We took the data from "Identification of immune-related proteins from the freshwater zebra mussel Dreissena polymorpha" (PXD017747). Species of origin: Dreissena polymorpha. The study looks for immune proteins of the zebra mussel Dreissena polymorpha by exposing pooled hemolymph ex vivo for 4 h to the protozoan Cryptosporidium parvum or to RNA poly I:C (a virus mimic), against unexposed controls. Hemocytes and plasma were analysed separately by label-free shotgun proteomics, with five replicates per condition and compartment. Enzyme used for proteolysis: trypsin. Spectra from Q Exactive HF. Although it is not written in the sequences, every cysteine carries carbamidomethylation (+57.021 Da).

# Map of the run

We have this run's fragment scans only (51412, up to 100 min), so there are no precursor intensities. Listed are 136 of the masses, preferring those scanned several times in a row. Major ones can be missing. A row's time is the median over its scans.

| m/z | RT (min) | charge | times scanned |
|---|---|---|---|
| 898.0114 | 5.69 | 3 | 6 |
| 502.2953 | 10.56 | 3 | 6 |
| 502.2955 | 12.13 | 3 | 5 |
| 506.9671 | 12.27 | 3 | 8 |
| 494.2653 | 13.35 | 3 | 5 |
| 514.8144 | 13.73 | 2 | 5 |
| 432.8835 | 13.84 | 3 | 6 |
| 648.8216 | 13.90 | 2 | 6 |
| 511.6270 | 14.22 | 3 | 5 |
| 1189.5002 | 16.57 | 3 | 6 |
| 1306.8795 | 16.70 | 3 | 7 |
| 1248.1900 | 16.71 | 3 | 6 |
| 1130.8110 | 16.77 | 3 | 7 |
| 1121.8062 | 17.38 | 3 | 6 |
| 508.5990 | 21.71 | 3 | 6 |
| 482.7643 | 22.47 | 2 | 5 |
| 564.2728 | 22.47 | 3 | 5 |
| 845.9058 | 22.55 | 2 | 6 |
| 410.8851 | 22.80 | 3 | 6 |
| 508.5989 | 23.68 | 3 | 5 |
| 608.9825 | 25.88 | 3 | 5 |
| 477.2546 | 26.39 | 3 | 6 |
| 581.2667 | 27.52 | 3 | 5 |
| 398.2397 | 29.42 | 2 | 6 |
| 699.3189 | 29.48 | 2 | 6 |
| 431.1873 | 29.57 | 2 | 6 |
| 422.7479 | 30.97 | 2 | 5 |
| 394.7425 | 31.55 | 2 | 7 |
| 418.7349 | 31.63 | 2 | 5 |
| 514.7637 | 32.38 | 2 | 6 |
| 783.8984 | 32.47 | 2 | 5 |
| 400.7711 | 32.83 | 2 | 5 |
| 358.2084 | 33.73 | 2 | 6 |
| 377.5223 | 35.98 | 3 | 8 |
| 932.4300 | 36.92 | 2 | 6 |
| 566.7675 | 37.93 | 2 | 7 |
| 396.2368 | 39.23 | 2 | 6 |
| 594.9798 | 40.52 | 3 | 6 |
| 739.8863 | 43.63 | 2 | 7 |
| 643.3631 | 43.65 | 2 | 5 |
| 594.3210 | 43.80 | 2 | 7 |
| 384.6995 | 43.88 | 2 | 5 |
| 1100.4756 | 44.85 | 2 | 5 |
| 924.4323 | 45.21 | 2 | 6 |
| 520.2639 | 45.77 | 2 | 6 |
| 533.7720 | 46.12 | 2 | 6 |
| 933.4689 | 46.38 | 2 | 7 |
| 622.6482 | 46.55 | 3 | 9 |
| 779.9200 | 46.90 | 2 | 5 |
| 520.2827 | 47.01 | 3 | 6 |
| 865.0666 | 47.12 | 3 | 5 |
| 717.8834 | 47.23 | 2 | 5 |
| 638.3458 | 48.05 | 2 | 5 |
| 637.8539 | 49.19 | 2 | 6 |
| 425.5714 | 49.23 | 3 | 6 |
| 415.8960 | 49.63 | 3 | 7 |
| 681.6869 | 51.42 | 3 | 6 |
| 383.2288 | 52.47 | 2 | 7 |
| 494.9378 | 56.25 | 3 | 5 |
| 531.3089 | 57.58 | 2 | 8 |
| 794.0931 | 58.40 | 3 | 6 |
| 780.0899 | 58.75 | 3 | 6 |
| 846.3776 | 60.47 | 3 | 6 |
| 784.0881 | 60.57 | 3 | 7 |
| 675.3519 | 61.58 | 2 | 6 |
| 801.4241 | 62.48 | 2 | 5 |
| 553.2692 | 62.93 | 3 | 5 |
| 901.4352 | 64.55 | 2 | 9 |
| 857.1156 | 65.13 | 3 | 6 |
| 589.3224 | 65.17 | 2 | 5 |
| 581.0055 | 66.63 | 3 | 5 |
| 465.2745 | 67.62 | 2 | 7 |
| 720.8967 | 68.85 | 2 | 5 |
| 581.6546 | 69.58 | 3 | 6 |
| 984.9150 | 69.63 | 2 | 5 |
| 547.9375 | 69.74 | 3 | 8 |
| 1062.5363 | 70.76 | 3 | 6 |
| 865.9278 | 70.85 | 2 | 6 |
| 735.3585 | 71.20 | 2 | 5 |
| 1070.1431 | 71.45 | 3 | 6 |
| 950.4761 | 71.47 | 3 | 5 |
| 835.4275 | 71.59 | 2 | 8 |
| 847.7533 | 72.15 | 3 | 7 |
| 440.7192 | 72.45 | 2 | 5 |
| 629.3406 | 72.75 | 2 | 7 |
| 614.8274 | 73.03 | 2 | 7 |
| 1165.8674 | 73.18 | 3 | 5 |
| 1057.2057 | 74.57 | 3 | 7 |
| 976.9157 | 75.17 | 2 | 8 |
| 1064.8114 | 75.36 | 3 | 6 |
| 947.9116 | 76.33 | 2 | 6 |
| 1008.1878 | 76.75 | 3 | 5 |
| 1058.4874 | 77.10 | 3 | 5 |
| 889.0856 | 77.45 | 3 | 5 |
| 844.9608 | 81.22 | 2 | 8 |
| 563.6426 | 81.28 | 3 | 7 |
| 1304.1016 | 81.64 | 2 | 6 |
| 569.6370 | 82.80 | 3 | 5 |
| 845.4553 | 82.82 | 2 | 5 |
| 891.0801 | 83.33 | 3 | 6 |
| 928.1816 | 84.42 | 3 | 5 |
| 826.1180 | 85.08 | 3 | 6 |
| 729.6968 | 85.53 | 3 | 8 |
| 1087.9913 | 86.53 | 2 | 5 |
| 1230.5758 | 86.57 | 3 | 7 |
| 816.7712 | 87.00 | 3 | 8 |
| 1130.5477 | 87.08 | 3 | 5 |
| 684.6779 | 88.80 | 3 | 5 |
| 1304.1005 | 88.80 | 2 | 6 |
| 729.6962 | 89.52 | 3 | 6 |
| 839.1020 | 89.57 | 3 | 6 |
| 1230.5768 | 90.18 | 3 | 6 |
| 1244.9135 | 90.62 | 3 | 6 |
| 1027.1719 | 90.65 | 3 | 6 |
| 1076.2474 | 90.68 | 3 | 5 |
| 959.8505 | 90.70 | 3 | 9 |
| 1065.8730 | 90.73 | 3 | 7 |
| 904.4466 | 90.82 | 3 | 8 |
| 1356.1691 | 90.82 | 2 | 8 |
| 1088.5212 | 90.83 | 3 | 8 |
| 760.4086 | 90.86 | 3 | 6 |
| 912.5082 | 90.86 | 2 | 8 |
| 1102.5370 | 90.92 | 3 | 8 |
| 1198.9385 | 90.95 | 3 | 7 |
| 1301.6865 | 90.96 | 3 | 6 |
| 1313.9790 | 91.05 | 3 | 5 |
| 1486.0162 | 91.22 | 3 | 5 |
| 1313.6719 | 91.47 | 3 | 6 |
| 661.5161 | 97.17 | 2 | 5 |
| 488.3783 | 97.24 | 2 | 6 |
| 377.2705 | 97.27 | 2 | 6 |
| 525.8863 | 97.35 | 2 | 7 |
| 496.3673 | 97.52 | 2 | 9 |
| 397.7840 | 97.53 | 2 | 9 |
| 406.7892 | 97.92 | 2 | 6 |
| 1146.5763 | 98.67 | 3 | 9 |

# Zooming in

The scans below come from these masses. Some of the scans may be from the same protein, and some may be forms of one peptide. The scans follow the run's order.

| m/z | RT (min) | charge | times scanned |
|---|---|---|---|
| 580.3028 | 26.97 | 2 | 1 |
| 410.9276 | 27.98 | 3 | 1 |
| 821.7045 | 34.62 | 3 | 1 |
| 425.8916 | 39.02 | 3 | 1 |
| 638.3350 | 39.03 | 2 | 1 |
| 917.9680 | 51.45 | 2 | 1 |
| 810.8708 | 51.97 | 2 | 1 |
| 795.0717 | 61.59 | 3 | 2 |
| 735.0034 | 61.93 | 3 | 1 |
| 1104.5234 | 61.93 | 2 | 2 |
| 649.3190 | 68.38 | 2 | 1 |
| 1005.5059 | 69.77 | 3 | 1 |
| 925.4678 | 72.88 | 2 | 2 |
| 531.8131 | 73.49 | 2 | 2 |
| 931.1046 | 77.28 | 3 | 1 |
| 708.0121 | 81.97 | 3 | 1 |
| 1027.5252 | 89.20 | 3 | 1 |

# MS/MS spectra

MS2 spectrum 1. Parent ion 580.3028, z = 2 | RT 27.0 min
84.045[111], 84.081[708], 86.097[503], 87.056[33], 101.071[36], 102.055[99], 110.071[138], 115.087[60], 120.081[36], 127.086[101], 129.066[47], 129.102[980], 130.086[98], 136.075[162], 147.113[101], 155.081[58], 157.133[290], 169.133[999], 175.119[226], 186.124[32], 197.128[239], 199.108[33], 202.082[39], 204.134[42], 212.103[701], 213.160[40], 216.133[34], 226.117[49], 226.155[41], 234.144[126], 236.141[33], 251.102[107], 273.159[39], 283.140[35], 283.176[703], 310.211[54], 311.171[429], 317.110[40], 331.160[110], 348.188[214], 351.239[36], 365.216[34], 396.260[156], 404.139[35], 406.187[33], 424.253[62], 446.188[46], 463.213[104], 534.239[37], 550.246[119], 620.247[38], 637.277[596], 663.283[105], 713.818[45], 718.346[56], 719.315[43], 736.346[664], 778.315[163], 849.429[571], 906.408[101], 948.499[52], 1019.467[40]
Matched peaks:
m/z 147.113: y1
m/z 234.144: y2
m/z 348.188: y3
m/z 463.213: y4
m/z 550.246: y5
m/z 637.277: y6
m/z 736.346: y7
m/z 849.429: y8
m/z 948.499: y9
m/z 212.103: b3
m/z 311.171: b4
m/z 424.253: b5
m/z 129.102: y1-H2O
m/z 130.086: y1-NH3
m/z 216.133: y2-H2O
m/z 331.160: y3-NH3
m/z 446.188: y4-NH3
m/z 620.247: y6-NH3
m/z 719.315: y7-NH3
m/z 87.056: a2
m/z 283.176: a4
m/z 396.260: a5
m/z 127.086: internal GP-CO
m/z 155.081: internal GP
m/z 169.133: internal PV-CO
m/z 197.128: internal PV
m/z 202.082: internal NS
m/z 213.160: internal VI
m/z 310.211: internal PVI
m/z 317.110: internal SDN
m/z 404.139: internal SSDN
m/z 84.081: Imm-K-NH3
m/z 86.097: Imm-L/I
Assignment: GGPVIVSSDNSK [99%]

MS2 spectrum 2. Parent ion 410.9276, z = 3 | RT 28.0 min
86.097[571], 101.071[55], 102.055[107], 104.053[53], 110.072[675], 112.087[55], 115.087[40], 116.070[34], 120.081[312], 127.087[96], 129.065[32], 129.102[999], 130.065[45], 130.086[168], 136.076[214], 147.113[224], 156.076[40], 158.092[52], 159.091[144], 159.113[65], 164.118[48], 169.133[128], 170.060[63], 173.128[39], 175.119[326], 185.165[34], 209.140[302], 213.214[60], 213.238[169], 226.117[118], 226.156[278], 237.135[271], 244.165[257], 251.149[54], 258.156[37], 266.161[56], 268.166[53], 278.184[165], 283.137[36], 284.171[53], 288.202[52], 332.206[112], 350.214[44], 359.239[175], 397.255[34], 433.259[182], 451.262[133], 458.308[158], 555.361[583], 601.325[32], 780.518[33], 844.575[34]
Matched peaks:
m/z 175.119: y1
m/z 288.202: y2
m/z 359.239: y3
m/z 458.308: y4
m/z 555.361: y5
m/z 278.184: y5 2+
m/z 780.518: y7
m/z 237.135: b2
m/z 350.214: b3
m/z 451.262: b4
m/z 158.092: y1-NH3
m/z 332.206: b3-H2O
m/z 433.259: b4-H2O
m/z 209.140: a2
m/z 226.156: internal PK
m/z 268.166: internal PVA
m/z 86.097: Imm-L/I
m/z 110.072: Imm-H
m/z 112.087: Imm-R-NH3
Assignment: HVITPKPVALR [99%]

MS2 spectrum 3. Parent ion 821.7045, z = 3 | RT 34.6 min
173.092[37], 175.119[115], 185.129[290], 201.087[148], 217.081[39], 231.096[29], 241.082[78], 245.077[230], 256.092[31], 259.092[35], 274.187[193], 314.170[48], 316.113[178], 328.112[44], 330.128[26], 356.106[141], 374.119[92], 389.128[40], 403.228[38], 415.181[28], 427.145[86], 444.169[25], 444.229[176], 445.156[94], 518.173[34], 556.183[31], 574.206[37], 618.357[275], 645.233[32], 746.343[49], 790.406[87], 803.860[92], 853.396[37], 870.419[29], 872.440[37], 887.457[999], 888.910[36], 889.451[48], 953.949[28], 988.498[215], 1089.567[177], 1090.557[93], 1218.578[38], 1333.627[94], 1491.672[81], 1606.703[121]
Matched peaks:
m/z 175.119: y1
m/z 274.187: y2
m/z 403.228: y3
m/z 618.357: y5
m/z 790.406: y7
m/z 887.457: y8
m/z 444.229: y8 2+
m/z 988.498: y9
m/z 1089.567: y10
m/z 1218.578: y11
m/z 1333.627: y12
m/z 1491.672: y14
m/z 746.343: y14 2+
m/z 1606.703: y15
m/z 803.860: y15 2+
m/z 853.396: y16 2+
m/z 888.910: y17 2+
m/z 185.129: b2
m/z 314.170: b3
m/z 870.419: y8-NH3
m/z 173.092: internal AE-CO
m/z 201.087: internal AE
m/z 217.081: internal TD
m/z 231.096: internal ET
m/z 241.082: internal EE-H2O
m/z 245.077: internal ED
m/z 259.092: internal EE
m/z 316.113: internal DEA
m/z 330.128: internal AEE
m/z 356.106: internal EED-H2O
m/z 374.119: internal EED
m/z 389.128: internal DGTD
m/z 415.181: internal DEAV
m/z 445.156: internal AEED
Assignment: LAEEDEAVDGTDETTPGDSKEVR [99%]

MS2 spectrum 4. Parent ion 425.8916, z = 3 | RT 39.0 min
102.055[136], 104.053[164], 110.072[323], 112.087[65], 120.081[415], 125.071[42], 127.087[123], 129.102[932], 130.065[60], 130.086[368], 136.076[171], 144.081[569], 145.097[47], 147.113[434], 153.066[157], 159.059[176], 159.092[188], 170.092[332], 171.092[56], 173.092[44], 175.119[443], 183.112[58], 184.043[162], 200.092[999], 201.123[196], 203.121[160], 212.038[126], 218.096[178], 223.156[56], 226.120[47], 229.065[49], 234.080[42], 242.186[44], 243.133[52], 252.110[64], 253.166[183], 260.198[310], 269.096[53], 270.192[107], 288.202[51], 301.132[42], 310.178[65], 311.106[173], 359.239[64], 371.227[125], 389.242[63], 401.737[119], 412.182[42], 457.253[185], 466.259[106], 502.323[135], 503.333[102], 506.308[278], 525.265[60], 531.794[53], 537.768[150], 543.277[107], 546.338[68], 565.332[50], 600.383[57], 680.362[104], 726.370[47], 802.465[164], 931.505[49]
Matched peaks:
m/z 147.113: y1
m/z 260.198: y2
m/z 389.242: y3
m/z 502.323: y4
m/z 802.465: y7
m/z 401.737: y7 2+
m/z 931.505: y8
m/z 466.259: y8 2+
m/z 129.102: y1-H2O
m/z 130.086: y1-NH3
m/z 242.186: y2-H2O
m/z 371.227: y3-H2O
m/z 457.253: y8-H2O 2+
m/z 229.065: b2-NH3
m/z 218.096: a2
m/z 102.055: Imm-E
m/z 104.053: Imm-M
Assignment: NMVEGDKLELK [99%]

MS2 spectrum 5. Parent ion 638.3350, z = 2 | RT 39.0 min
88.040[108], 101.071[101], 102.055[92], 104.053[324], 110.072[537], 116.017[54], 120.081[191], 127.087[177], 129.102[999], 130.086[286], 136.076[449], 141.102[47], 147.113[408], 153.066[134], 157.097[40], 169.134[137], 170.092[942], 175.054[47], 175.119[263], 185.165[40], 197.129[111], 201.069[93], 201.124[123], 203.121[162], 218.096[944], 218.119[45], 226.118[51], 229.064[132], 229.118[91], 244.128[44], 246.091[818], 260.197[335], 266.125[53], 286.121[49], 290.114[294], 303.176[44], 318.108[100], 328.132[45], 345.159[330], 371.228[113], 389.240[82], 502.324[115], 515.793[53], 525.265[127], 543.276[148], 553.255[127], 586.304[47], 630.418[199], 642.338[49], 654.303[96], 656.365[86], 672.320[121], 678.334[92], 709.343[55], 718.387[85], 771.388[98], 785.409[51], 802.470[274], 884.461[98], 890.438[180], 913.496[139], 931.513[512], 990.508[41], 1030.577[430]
Same neutral mass as scan 4, in a different charge state and at about the same time. Recurring here: scan 4's y1, y2, y3, y4, y7 and y8.
Matched peaks:
m/z 147.113: y1
m/z 260.197: y2
m/z 389.240: y3
m/z 502.324: y4
m/z 630.418: y5
m/z 802.470: y7
m/z 931.513: y8
m/z 1030.577: y9
m/z 515.793: y9 2+
m/z 246.091: b2
m/z 345.159: b3
m/z 129.102: y1-H2O
m/z 130.086: y1-NH3
m/z 371.228: y3-H2O
m/z 913.496: y8-H2O
m/z 229.064: b2-NH3
m/z 328.132: b3-NH3
m/z 218.096: a2
m/z 201.124: internal VE-CO
m/z 229.118: internal VE
m/z 244.128: internal DK
m/z 88.040: Imm-D
m/z 102.055: Imm-E
m/z 104.053: Imm-M
Assignment: NMVEGDKLELK [99%]

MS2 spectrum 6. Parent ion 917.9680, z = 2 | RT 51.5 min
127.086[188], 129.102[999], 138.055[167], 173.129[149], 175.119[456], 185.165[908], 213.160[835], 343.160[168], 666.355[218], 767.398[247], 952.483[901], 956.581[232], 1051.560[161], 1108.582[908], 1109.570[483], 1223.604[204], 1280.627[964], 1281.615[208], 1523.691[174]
Matched peaks:
m/z 175.119: y1
m/z 666.355: y6
m/z 767.398: y7
m/z 952.483: y9
m/z 1051.560: y10
m/z 1108.582: y11
m/z 1223.604: y12
m/z 1280.627: y13
m/z 1523.691: y15
m/z 213.160: b2
m/z 185.165: a2
m/z 343.160: internal VDQ
Assignment: VIVDQGN[Deamidated]GVGQTGGYITR [95%]

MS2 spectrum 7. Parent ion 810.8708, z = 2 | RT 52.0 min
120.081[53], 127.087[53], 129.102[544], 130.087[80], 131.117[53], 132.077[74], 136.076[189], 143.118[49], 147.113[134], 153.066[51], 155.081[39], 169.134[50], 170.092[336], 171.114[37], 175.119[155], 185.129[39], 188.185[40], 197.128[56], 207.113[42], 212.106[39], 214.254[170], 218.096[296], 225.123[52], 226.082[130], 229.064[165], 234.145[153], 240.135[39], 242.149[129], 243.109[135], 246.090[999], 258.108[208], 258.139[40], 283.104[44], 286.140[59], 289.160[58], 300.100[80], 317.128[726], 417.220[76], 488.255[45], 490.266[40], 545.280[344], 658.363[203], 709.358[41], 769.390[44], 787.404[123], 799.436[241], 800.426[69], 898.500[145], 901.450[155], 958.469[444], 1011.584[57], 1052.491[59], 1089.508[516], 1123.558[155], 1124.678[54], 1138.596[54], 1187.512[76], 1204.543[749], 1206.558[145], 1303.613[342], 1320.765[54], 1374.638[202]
Matched peaks:
m/z 175.119: y1
m/z 289.160: y2
m/z 417.220: y3
m/z 488.255: y4
m/z 545.280: y5
m/z 658.363: y6
m/z 787.404: y7
m/z 901.450: y8
m/z 958.469: y9
m/z 1089.508: y10
m/z 1204.543: y11
m/z 1303.613: y12
m/z 1374.638: y13
m/z 246.090: b2
m/z 317.128: b3
m/z 769.390: y7-H2O
m/z 1187.512: y11-NH3
m/z 229.064: b2-NH3
m/z 300.100: b3-NH3
m/z 218.096: a2
m/z 143.118: internal AV-CO
m/z 171.114: internal AV
m/z 242.149: internal LGA
m/z 243.109: internal QN
m/z 286.140: internal AVD
Assignment: NMAVDMGNELGAQNR at M+1 [99%]

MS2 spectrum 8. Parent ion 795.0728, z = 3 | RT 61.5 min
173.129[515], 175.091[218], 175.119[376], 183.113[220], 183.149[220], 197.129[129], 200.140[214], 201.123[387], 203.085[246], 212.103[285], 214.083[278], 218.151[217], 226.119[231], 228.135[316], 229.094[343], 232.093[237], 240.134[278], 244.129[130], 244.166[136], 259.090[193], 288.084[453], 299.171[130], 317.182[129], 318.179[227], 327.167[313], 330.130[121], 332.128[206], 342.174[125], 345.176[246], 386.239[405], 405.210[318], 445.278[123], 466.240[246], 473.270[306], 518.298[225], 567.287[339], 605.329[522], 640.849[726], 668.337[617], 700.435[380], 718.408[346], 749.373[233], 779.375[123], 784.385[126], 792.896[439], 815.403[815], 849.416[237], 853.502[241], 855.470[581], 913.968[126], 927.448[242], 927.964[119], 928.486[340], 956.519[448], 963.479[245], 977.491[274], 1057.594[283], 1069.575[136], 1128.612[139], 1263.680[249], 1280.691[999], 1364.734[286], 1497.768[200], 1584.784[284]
Matched peaks:
m/z 318.179: y3
m/z 405.210: y4
m/z 518.298: y5
m/z 605.329: y6
m/z 718.408: y7
m/z 855.470: y8
m/z 956.519: y9
m/z 1280.691: y12
m/z 640.849: y12 2+
m/z 1497.768: y14
m/z 749.373: y14 2+
m/z 1584.784: y15
m/z 792.896: y15 2+
m/z 963.479: y18 2+
m/z 201.123: b2
m/z 345.176: b4
m/z 244.129: y2-NH3
m/z 1263.680: y12-NH3
m/z 784.385: y15-NH3 2+
m/z 183.113: b2-H2O
m/z 327.167: b4-H2O
m/z 668.337: b7-H2O
m/z 173.129: a2
m/z 317.182: a4
m/z 200.140: internal LN-CO
m/z 212.103: internal PN
m/z 214.083: internal SSG-H2O
m/z 228.135: internal LN
m/z 229.094: internal NN
m/z 232.093: internal SSG
m/z 466.240: internal NLTH
Assignment: ISSGLNNLSGCPNLTHLSLSGNK [99%]

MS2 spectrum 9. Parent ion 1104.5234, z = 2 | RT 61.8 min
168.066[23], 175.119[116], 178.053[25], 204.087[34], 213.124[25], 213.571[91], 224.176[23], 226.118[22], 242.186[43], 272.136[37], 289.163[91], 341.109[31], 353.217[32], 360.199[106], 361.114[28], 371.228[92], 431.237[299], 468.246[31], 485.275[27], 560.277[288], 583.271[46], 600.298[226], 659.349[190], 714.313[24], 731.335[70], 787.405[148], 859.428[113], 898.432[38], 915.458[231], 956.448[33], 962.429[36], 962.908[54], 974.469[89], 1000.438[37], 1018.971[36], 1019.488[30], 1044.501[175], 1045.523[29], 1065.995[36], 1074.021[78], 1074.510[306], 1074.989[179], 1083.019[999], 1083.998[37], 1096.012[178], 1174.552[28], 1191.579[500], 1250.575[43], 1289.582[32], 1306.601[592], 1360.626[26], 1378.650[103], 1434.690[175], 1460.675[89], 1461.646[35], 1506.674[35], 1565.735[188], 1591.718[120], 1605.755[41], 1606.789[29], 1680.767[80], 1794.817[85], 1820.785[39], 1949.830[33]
Matched peaks: none made
Assignment: unassigned

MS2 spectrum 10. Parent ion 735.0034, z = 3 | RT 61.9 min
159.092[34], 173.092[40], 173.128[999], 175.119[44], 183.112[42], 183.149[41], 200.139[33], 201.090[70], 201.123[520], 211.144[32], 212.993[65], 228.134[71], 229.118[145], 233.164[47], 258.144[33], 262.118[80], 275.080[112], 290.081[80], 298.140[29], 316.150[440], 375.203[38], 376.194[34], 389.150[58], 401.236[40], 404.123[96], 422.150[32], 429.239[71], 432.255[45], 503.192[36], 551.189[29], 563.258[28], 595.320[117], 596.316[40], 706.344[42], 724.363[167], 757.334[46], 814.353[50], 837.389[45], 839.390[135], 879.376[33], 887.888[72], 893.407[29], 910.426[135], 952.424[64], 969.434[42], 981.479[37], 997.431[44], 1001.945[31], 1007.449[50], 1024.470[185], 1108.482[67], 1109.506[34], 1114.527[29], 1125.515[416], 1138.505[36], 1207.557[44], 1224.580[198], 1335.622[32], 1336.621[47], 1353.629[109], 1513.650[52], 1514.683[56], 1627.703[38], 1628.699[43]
Matched peaks:
m/z 432.255: y3
m/z 595.320: y4
m/z 724.363: y5
m/z 839.390: y6
m/z 910.426: y7
m/z 1024.470: y8
m/z 1125.515: y9
m/z 563.258: y9 2+
m/z 1224.580: y10
m/z 1353.629: y11
m/z 1513.650: y12
m/z 757.334: y12 2+
m/z 1627.703: y13
m/z 814.353: y13 2+
m/z 887.888: y14 2+
m/z 1001.945: y16 2+
m/z 201.123: b2
m/z 316.150: b3
m/z 429.239: b4
m/z 258.144: y2-H2O
m/z 706.344: y5-H2O
m/z 893.407: y7-NH3
m/z 1007.449: y8-NH3
m/z 1108.482: y9-NH3
m/z 1207.557: y10-NH3
m/z 1335.622: y11-H2O
m/z 879.376: y14-NH3 2+
m/z 183.112: b2-H2O
m/z 298.140: b3-H2O
m/z 173.128: a2
m/z 401.236: a4
m/z 229.118: internal LD
m/z 262.118: internal FN
m/z 275.080: internal NC
m/z 290.081: internal CE
m/z 375.203: internal LFN
m/z 389.150: internal CEV
m/z 404.123: internal NCE
m/z 422.150: internal FNC
m/z 503.192: internal NCEV
m/z 551.189: internal FNCE
m/z 1336.621: y11-H2O isotope
m/z 1628.699: y13 isotope
Assignment: SLDLFNCEVTNADEYREK [99%]

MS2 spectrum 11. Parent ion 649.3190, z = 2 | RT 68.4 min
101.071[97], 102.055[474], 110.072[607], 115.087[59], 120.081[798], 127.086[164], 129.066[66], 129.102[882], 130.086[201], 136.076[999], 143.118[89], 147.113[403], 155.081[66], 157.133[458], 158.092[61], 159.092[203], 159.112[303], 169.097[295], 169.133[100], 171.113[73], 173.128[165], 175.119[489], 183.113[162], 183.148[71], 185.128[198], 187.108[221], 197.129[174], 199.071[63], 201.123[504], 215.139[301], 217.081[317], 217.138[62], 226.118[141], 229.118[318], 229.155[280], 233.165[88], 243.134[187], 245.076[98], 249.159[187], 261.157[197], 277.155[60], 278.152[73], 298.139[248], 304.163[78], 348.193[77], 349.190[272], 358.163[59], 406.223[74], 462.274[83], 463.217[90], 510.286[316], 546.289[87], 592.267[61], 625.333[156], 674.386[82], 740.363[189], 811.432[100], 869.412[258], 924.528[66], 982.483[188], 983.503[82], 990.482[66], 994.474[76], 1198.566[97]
Matched peaks:
m/z 147.113: y1
m/z 278.152: y2
m/z 349.190: y3
m/z 462.274: y4
m/z 625.333: y5
m/z 740.363: y6
m/z 869.412: y7
m/z 982.483: y8
m/z 1198.566: y10
m/z 187.108: b2
m/z 129.102: y1-H2O
m/z 130.086: y1-NH3
m/z 169.097: b2-H2O
m/z 298.139: b3-H2O
m/z 159.112: a2
m/z 348.193: internal YLA
m/z 358.163: internal LED
m/z 463.217: internal DYLA
m/z 102.055: Imm-E
m/z 136.076: Imm-Y
Assignment: VSELEDYLAMK [99%]

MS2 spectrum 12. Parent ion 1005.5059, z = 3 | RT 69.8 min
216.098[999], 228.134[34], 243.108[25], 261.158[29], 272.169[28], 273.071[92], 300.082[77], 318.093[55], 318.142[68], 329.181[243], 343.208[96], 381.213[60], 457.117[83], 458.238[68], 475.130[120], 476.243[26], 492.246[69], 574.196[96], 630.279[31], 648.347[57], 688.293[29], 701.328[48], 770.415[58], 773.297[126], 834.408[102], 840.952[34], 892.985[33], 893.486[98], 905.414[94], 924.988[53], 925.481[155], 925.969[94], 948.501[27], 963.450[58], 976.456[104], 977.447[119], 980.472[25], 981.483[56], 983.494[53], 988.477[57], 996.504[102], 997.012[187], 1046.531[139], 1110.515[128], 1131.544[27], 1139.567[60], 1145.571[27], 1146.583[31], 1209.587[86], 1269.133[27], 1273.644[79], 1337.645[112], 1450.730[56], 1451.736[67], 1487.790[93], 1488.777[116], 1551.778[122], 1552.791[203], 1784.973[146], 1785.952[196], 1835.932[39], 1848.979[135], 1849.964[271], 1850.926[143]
Matched peaks: none made
Assignment: no reliable match
Some peaks fit a peptide that may have been co-isolated: SQIFSTAADNQPTVTIQVFEGERPM[Oxidation]TK (3+), giving b2 216.098, b3 329.181, y4 492.246, y5 648.347, y7 834.408, y8 963.450, y10 1209.587, y11 1337.645, y12 1450.730, y13 1551.778

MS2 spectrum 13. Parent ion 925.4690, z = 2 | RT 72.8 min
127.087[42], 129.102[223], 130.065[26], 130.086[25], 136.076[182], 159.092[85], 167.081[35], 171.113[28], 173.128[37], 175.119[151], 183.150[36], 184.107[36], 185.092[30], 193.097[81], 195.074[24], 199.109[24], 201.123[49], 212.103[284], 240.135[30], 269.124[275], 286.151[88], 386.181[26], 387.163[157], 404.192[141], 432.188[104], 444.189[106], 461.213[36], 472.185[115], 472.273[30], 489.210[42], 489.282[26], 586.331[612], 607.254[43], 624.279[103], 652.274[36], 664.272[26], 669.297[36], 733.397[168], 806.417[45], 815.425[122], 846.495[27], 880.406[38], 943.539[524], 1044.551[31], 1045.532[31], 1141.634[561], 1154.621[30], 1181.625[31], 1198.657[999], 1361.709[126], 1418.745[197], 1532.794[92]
Matched peaks:
m/z 175.119: y1
m/z 489.282: y5
m/z 586.331: y6
m/z 733.397: y7
m/z 943.539: y9
m/z 472.273: y9 2+
m/z 1141.634: y11
m/z 1198.657: y12
m/z 1418.745: y14
m/z 1532.794: y15
m/z 815.425: y16 2+
m/z 432.188: b4
m/z 489.210: b5
m/z 652.274: b6
m/z 1181.625: y12-NH3
m/z 806.417: y16-H2O 2+
m/z 472.185: b5-NH3
m/z 193.097: a2
m/z 404.192: a4
m/z 461.213: a5
m/z 624.279: a6
m/z 171.113: internal GL
m/z 173.128: internal LS-CO
m/z 184.107: internal PN-CO
m/z 199.109: internal PT
m/z 201.123: internal LS
m/z 212.103: internal PN
m/z 269.124: internal PNG
m/z 136.076: Imm-Y
Assignment: GYPNGYGPTPLFPGGLSR [99%]

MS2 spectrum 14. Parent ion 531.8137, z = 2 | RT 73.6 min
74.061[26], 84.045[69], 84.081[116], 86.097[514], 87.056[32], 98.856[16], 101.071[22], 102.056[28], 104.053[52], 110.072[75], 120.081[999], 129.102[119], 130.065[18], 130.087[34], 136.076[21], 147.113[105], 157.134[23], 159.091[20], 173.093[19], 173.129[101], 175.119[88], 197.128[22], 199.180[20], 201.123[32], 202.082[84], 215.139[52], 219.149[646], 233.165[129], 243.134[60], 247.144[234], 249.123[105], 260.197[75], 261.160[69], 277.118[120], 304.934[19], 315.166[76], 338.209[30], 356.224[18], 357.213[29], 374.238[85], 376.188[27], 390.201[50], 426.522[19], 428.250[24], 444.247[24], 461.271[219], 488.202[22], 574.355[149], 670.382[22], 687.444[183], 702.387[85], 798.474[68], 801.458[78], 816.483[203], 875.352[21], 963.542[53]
Matched peaks:
m/z 147.113: y1
m/z 260.197: y2
m/z 374.238: y3
m/z 461.271: y4
m/z 574.355: y5
m/z 687.444: y6
m/z 816.483: y7
m/z 963.542: y8
m/z 247.144: b2
m/z 376.188: b3
m/z 129.102: y1-H2O
m/z 130.087: y1-NH3
m/z 357.213: y3-NH3
m/z 444.247: y4-NH3
m/z 798.474: y7-H2O
m/z 219.149: a2
m/z 173.129: internal LS-CO
m/z 201.123: internal LS
m/z 202.082: internal SN
m/z 215.139: internal EL-CO
m/z 243.134: internal EL
m/z 249.123: internal FE-CO
m/z 277.118: internal FE
m/z 315.166: internal LSN
m/z 390.201: internal FEL
m/z 428.250: internal LLSN
m/z 84.045: Imm-E-H2O
m/z 84.081: Imm-K-NH3
m/z 86.097: Imm-L/I
m/z 87.056: Imm-N
m/z 102.056: Imm-E
m/z 120.081: Imm-F
Assignment: VFELLSNLK [99%]

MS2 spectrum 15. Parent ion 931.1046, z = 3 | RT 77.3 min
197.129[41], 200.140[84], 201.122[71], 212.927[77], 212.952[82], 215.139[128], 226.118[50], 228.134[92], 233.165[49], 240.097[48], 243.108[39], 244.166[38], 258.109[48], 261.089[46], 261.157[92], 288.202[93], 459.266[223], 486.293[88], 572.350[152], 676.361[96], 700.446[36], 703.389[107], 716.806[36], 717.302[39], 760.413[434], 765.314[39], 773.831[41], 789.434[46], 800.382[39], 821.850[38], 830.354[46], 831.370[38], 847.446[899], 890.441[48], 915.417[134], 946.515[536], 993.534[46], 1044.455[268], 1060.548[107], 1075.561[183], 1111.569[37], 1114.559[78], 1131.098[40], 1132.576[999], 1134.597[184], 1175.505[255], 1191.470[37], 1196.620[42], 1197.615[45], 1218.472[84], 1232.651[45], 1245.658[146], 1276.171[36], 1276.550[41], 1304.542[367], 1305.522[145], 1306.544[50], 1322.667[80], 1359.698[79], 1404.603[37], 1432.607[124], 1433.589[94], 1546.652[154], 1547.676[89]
Matched peaks:
m/z 288.202: y2
m/z 459.266: y4
m/z 572.350: y5
m/z 703.389: y6
m/z 760.413: y7
m/z 847.446: y8
m/z 946.515: y9
m/z 1075.561: y10
m/z 1132.576: y11
m/z 1245.658: y12
m/z 1359.698: y13
m/z 215.139: b2
m/z 800.382: b7
m/z 915.417: b8
m/z 1044.455: b9
m/z 1175.505: b10
m/z 1304.542: b11
m/z 1432.607: b12
m/z 716.806: b12 2+
m/z 1546.652: b13
m/z 773.831: b13 2+
m/z 830.354: b14 2+
m/z 1114.559: y11-H2O
m/z 197.129: b2-H2O
m/z 765.314: b13-NH3 2+
m/z 821.850: b14-NH3 2+
m/z 1276.550: a11
m/z 1404.603: a12
m/z 200.140: internal NL-CO
m/z 228.134: internal NL
m/z 240.097: internal EQ-H2O
m/z 243.108: internal QN
m/z 258.109: internal EQ
m/z 261.089: internal EM
m/z 717.302: b12 2+ isotope
Assignment: ITNDAREDEMEQNLGEVSGMLGNLR [99%]

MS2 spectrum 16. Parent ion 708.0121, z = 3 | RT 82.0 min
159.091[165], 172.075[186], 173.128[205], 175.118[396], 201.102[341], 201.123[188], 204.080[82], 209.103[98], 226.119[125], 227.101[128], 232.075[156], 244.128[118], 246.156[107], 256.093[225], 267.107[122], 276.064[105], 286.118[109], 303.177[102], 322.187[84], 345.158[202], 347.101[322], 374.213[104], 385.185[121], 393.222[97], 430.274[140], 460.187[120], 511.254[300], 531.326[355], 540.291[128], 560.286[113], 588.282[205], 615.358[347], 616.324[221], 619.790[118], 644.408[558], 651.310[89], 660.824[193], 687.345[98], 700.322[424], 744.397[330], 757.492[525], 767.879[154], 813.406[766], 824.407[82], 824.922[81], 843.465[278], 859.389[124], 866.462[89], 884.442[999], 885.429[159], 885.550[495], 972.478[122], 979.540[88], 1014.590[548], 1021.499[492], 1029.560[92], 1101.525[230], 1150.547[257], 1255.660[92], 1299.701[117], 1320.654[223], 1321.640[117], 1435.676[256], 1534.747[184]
Matched peaks:
m/z 175.118: y1
m/z 322.187: y2
m/z 393.222: y3
m/z 540.291: y4
m/z 700.322: y5
m/z 813.406: y6
m/z 884.442: y7
m/z 1021.499: y8
m/z 511.254: y8 2+
m/z 1150.547: y9
m/z 1320.654: y11
m/z 660.824: y11 2+
m/z 1435.676: y12
m/z 1534.747: y13
m/z 767.879: y13 2+
m/z 824.407: y14 2+
m/z 244.128: b2
m/z 588.282: b5
m/z 687.345: b6
m/z 859.389: b8
m/z 972.478: b9
m/z 1101.525: b10
m/z 619.790: b11 2+
m/z 226.119: b2-H2O
m/z 227.101: b2-NH3
m/z 560.286: a5
m/z 204.080: internal CA-CO
m/z 209.103: internal HA
m/z 232.075: internal CA
m/z 267.107: internal EH
m/z 276.064: internal DC
m/z 345.158: internal CAI
m/z 347.101: internal DCA
m/z 460.187: internal DCAI
Assignment: KDCAIVDGLEHALCFAFR [99%]

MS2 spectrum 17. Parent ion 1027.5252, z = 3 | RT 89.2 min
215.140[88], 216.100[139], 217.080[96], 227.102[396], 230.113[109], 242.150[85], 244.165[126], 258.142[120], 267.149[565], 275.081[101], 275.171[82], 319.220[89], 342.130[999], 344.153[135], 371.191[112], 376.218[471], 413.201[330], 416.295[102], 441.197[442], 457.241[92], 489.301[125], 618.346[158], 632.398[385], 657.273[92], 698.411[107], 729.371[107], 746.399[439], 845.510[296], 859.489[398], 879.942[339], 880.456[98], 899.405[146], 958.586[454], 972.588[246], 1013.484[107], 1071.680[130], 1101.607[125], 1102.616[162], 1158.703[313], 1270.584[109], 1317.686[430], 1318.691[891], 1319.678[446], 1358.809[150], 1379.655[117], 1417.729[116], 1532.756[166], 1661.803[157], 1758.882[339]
Matched peaks:
m/z 632.398: y6
m/z 845.510: y8
m/z 958.586: y9
m/z 1071.680: y10
m/z 1158.703: y11
m/z 1358.809: y13
m/z 216.100: b2
m/z 344.153: b3
m/z 457.241: b4
Assignment: SQQIEGLSEAYCNLESLSIINVGLTTLK [90%]

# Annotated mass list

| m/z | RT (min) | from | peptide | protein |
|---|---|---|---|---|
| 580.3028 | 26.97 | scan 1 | GGPVIVSSDNSK | Ig-like domain-containing protein (A0A9D4CT25) |
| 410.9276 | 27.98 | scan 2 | HVITPKPVALR | Ig-like domain-containing protein (A0A9D4CT25) |
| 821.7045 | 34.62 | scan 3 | LAEEDEAVDGTDETTPGDSKEVR | Ig-like domain-containing protein (A0A9D4CT25) |
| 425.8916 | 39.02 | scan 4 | NMVEGDKLELK | Ig-like domain-containing protein (A0A9D4CT25) |
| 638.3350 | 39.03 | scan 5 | NMVEGDKLELK | Ig-like domain-containing protein (A0A9D4CT25) |
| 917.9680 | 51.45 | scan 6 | VIVDQGN[Deamidated]GVGQTGGYITR | Synaptosomal-associated protein (A0A9D4LK13) |
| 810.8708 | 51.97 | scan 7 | NMAVDMGNELGAQNR at M+1 | Synaptosomal-associated protein (A0A9D4LK13) |
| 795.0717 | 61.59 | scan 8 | ISSGLNNLSGCPNLTHLSLSGNK | Acidic leucine-rich nuclear phosphoprotein 32 family member A (A0A9D4ME62) |
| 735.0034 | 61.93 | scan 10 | SLDLFNCEVTNADEYREK | Acidic leucine-rich nuclear phosphoprotein 32 family member A (A0A9D4ME62) |
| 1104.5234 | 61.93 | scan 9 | no label | - |
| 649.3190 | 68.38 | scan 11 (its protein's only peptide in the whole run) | VSELEDYLAMK | CAP-Gly domain-containing protein (A0A9D4MVN1) (rests on one peptide) |
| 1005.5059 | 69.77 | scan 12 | no label | - |
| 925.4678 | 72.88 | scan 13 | GYPNGYGPTPLFPGGLSR | Glycoside hydrolase family 38 N-terminal domain-containing protein (A0A9D4JLR3) |
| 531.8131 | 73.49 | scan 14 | VFELLSNLK | Acidic leucine-rich nuclear phosphoprotein 32 family member A (A0A9D4ME62) |
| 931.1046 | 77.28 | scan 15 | ITNDAREDEMEQNLGEVSGMLGNLR | Synaptosomal-associated protein (A0A9D4LK13) |
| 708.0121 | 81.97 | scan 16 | KDCAIVDGLEHALCFAFR | Glycoside hydrolase family 38 N-terminal domain-containing protein (A0A9D4JLR3) |
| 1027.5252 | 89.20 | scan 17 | SQQIEGLSEAYCNLESLSIINVGLTTLK | Acidic leucine-rich nuclear phosphoprotein 32 family member A (A0A9D4ME62) |

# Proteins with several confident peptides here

- Scans 1, 2, 3, 4 and 5: 4 peptides of Ig-like domain-containing protein (DPMN_056128, A0A9D4CT25). These scans cover residues 139-172 and 280-302 of its 306 residues.
- Scans 6, 7 and 15: 3 peptides of Synaptosomal-associated protein (DPMN_102075, A0A9D4LK13). These scans cover residues 120-177 of its 207 residues.
- Scans 8, 10, 14 and 17: 4 peptides of Acidic leucine-rich nuclear phosphoprotein 32 family member A (DPMN_038395, A0A9D4ME62). These scans cover residues 29-56, 74-96 and 114-140 of its 275 residues.
- Scans 13 and 16: 2 peptides of Glycoside hydrolase family 38 N-terminal domain-containing protein (DPMN_140453, A0A9D4JLR3). These scans cover residues 234-269 of its 556 residues.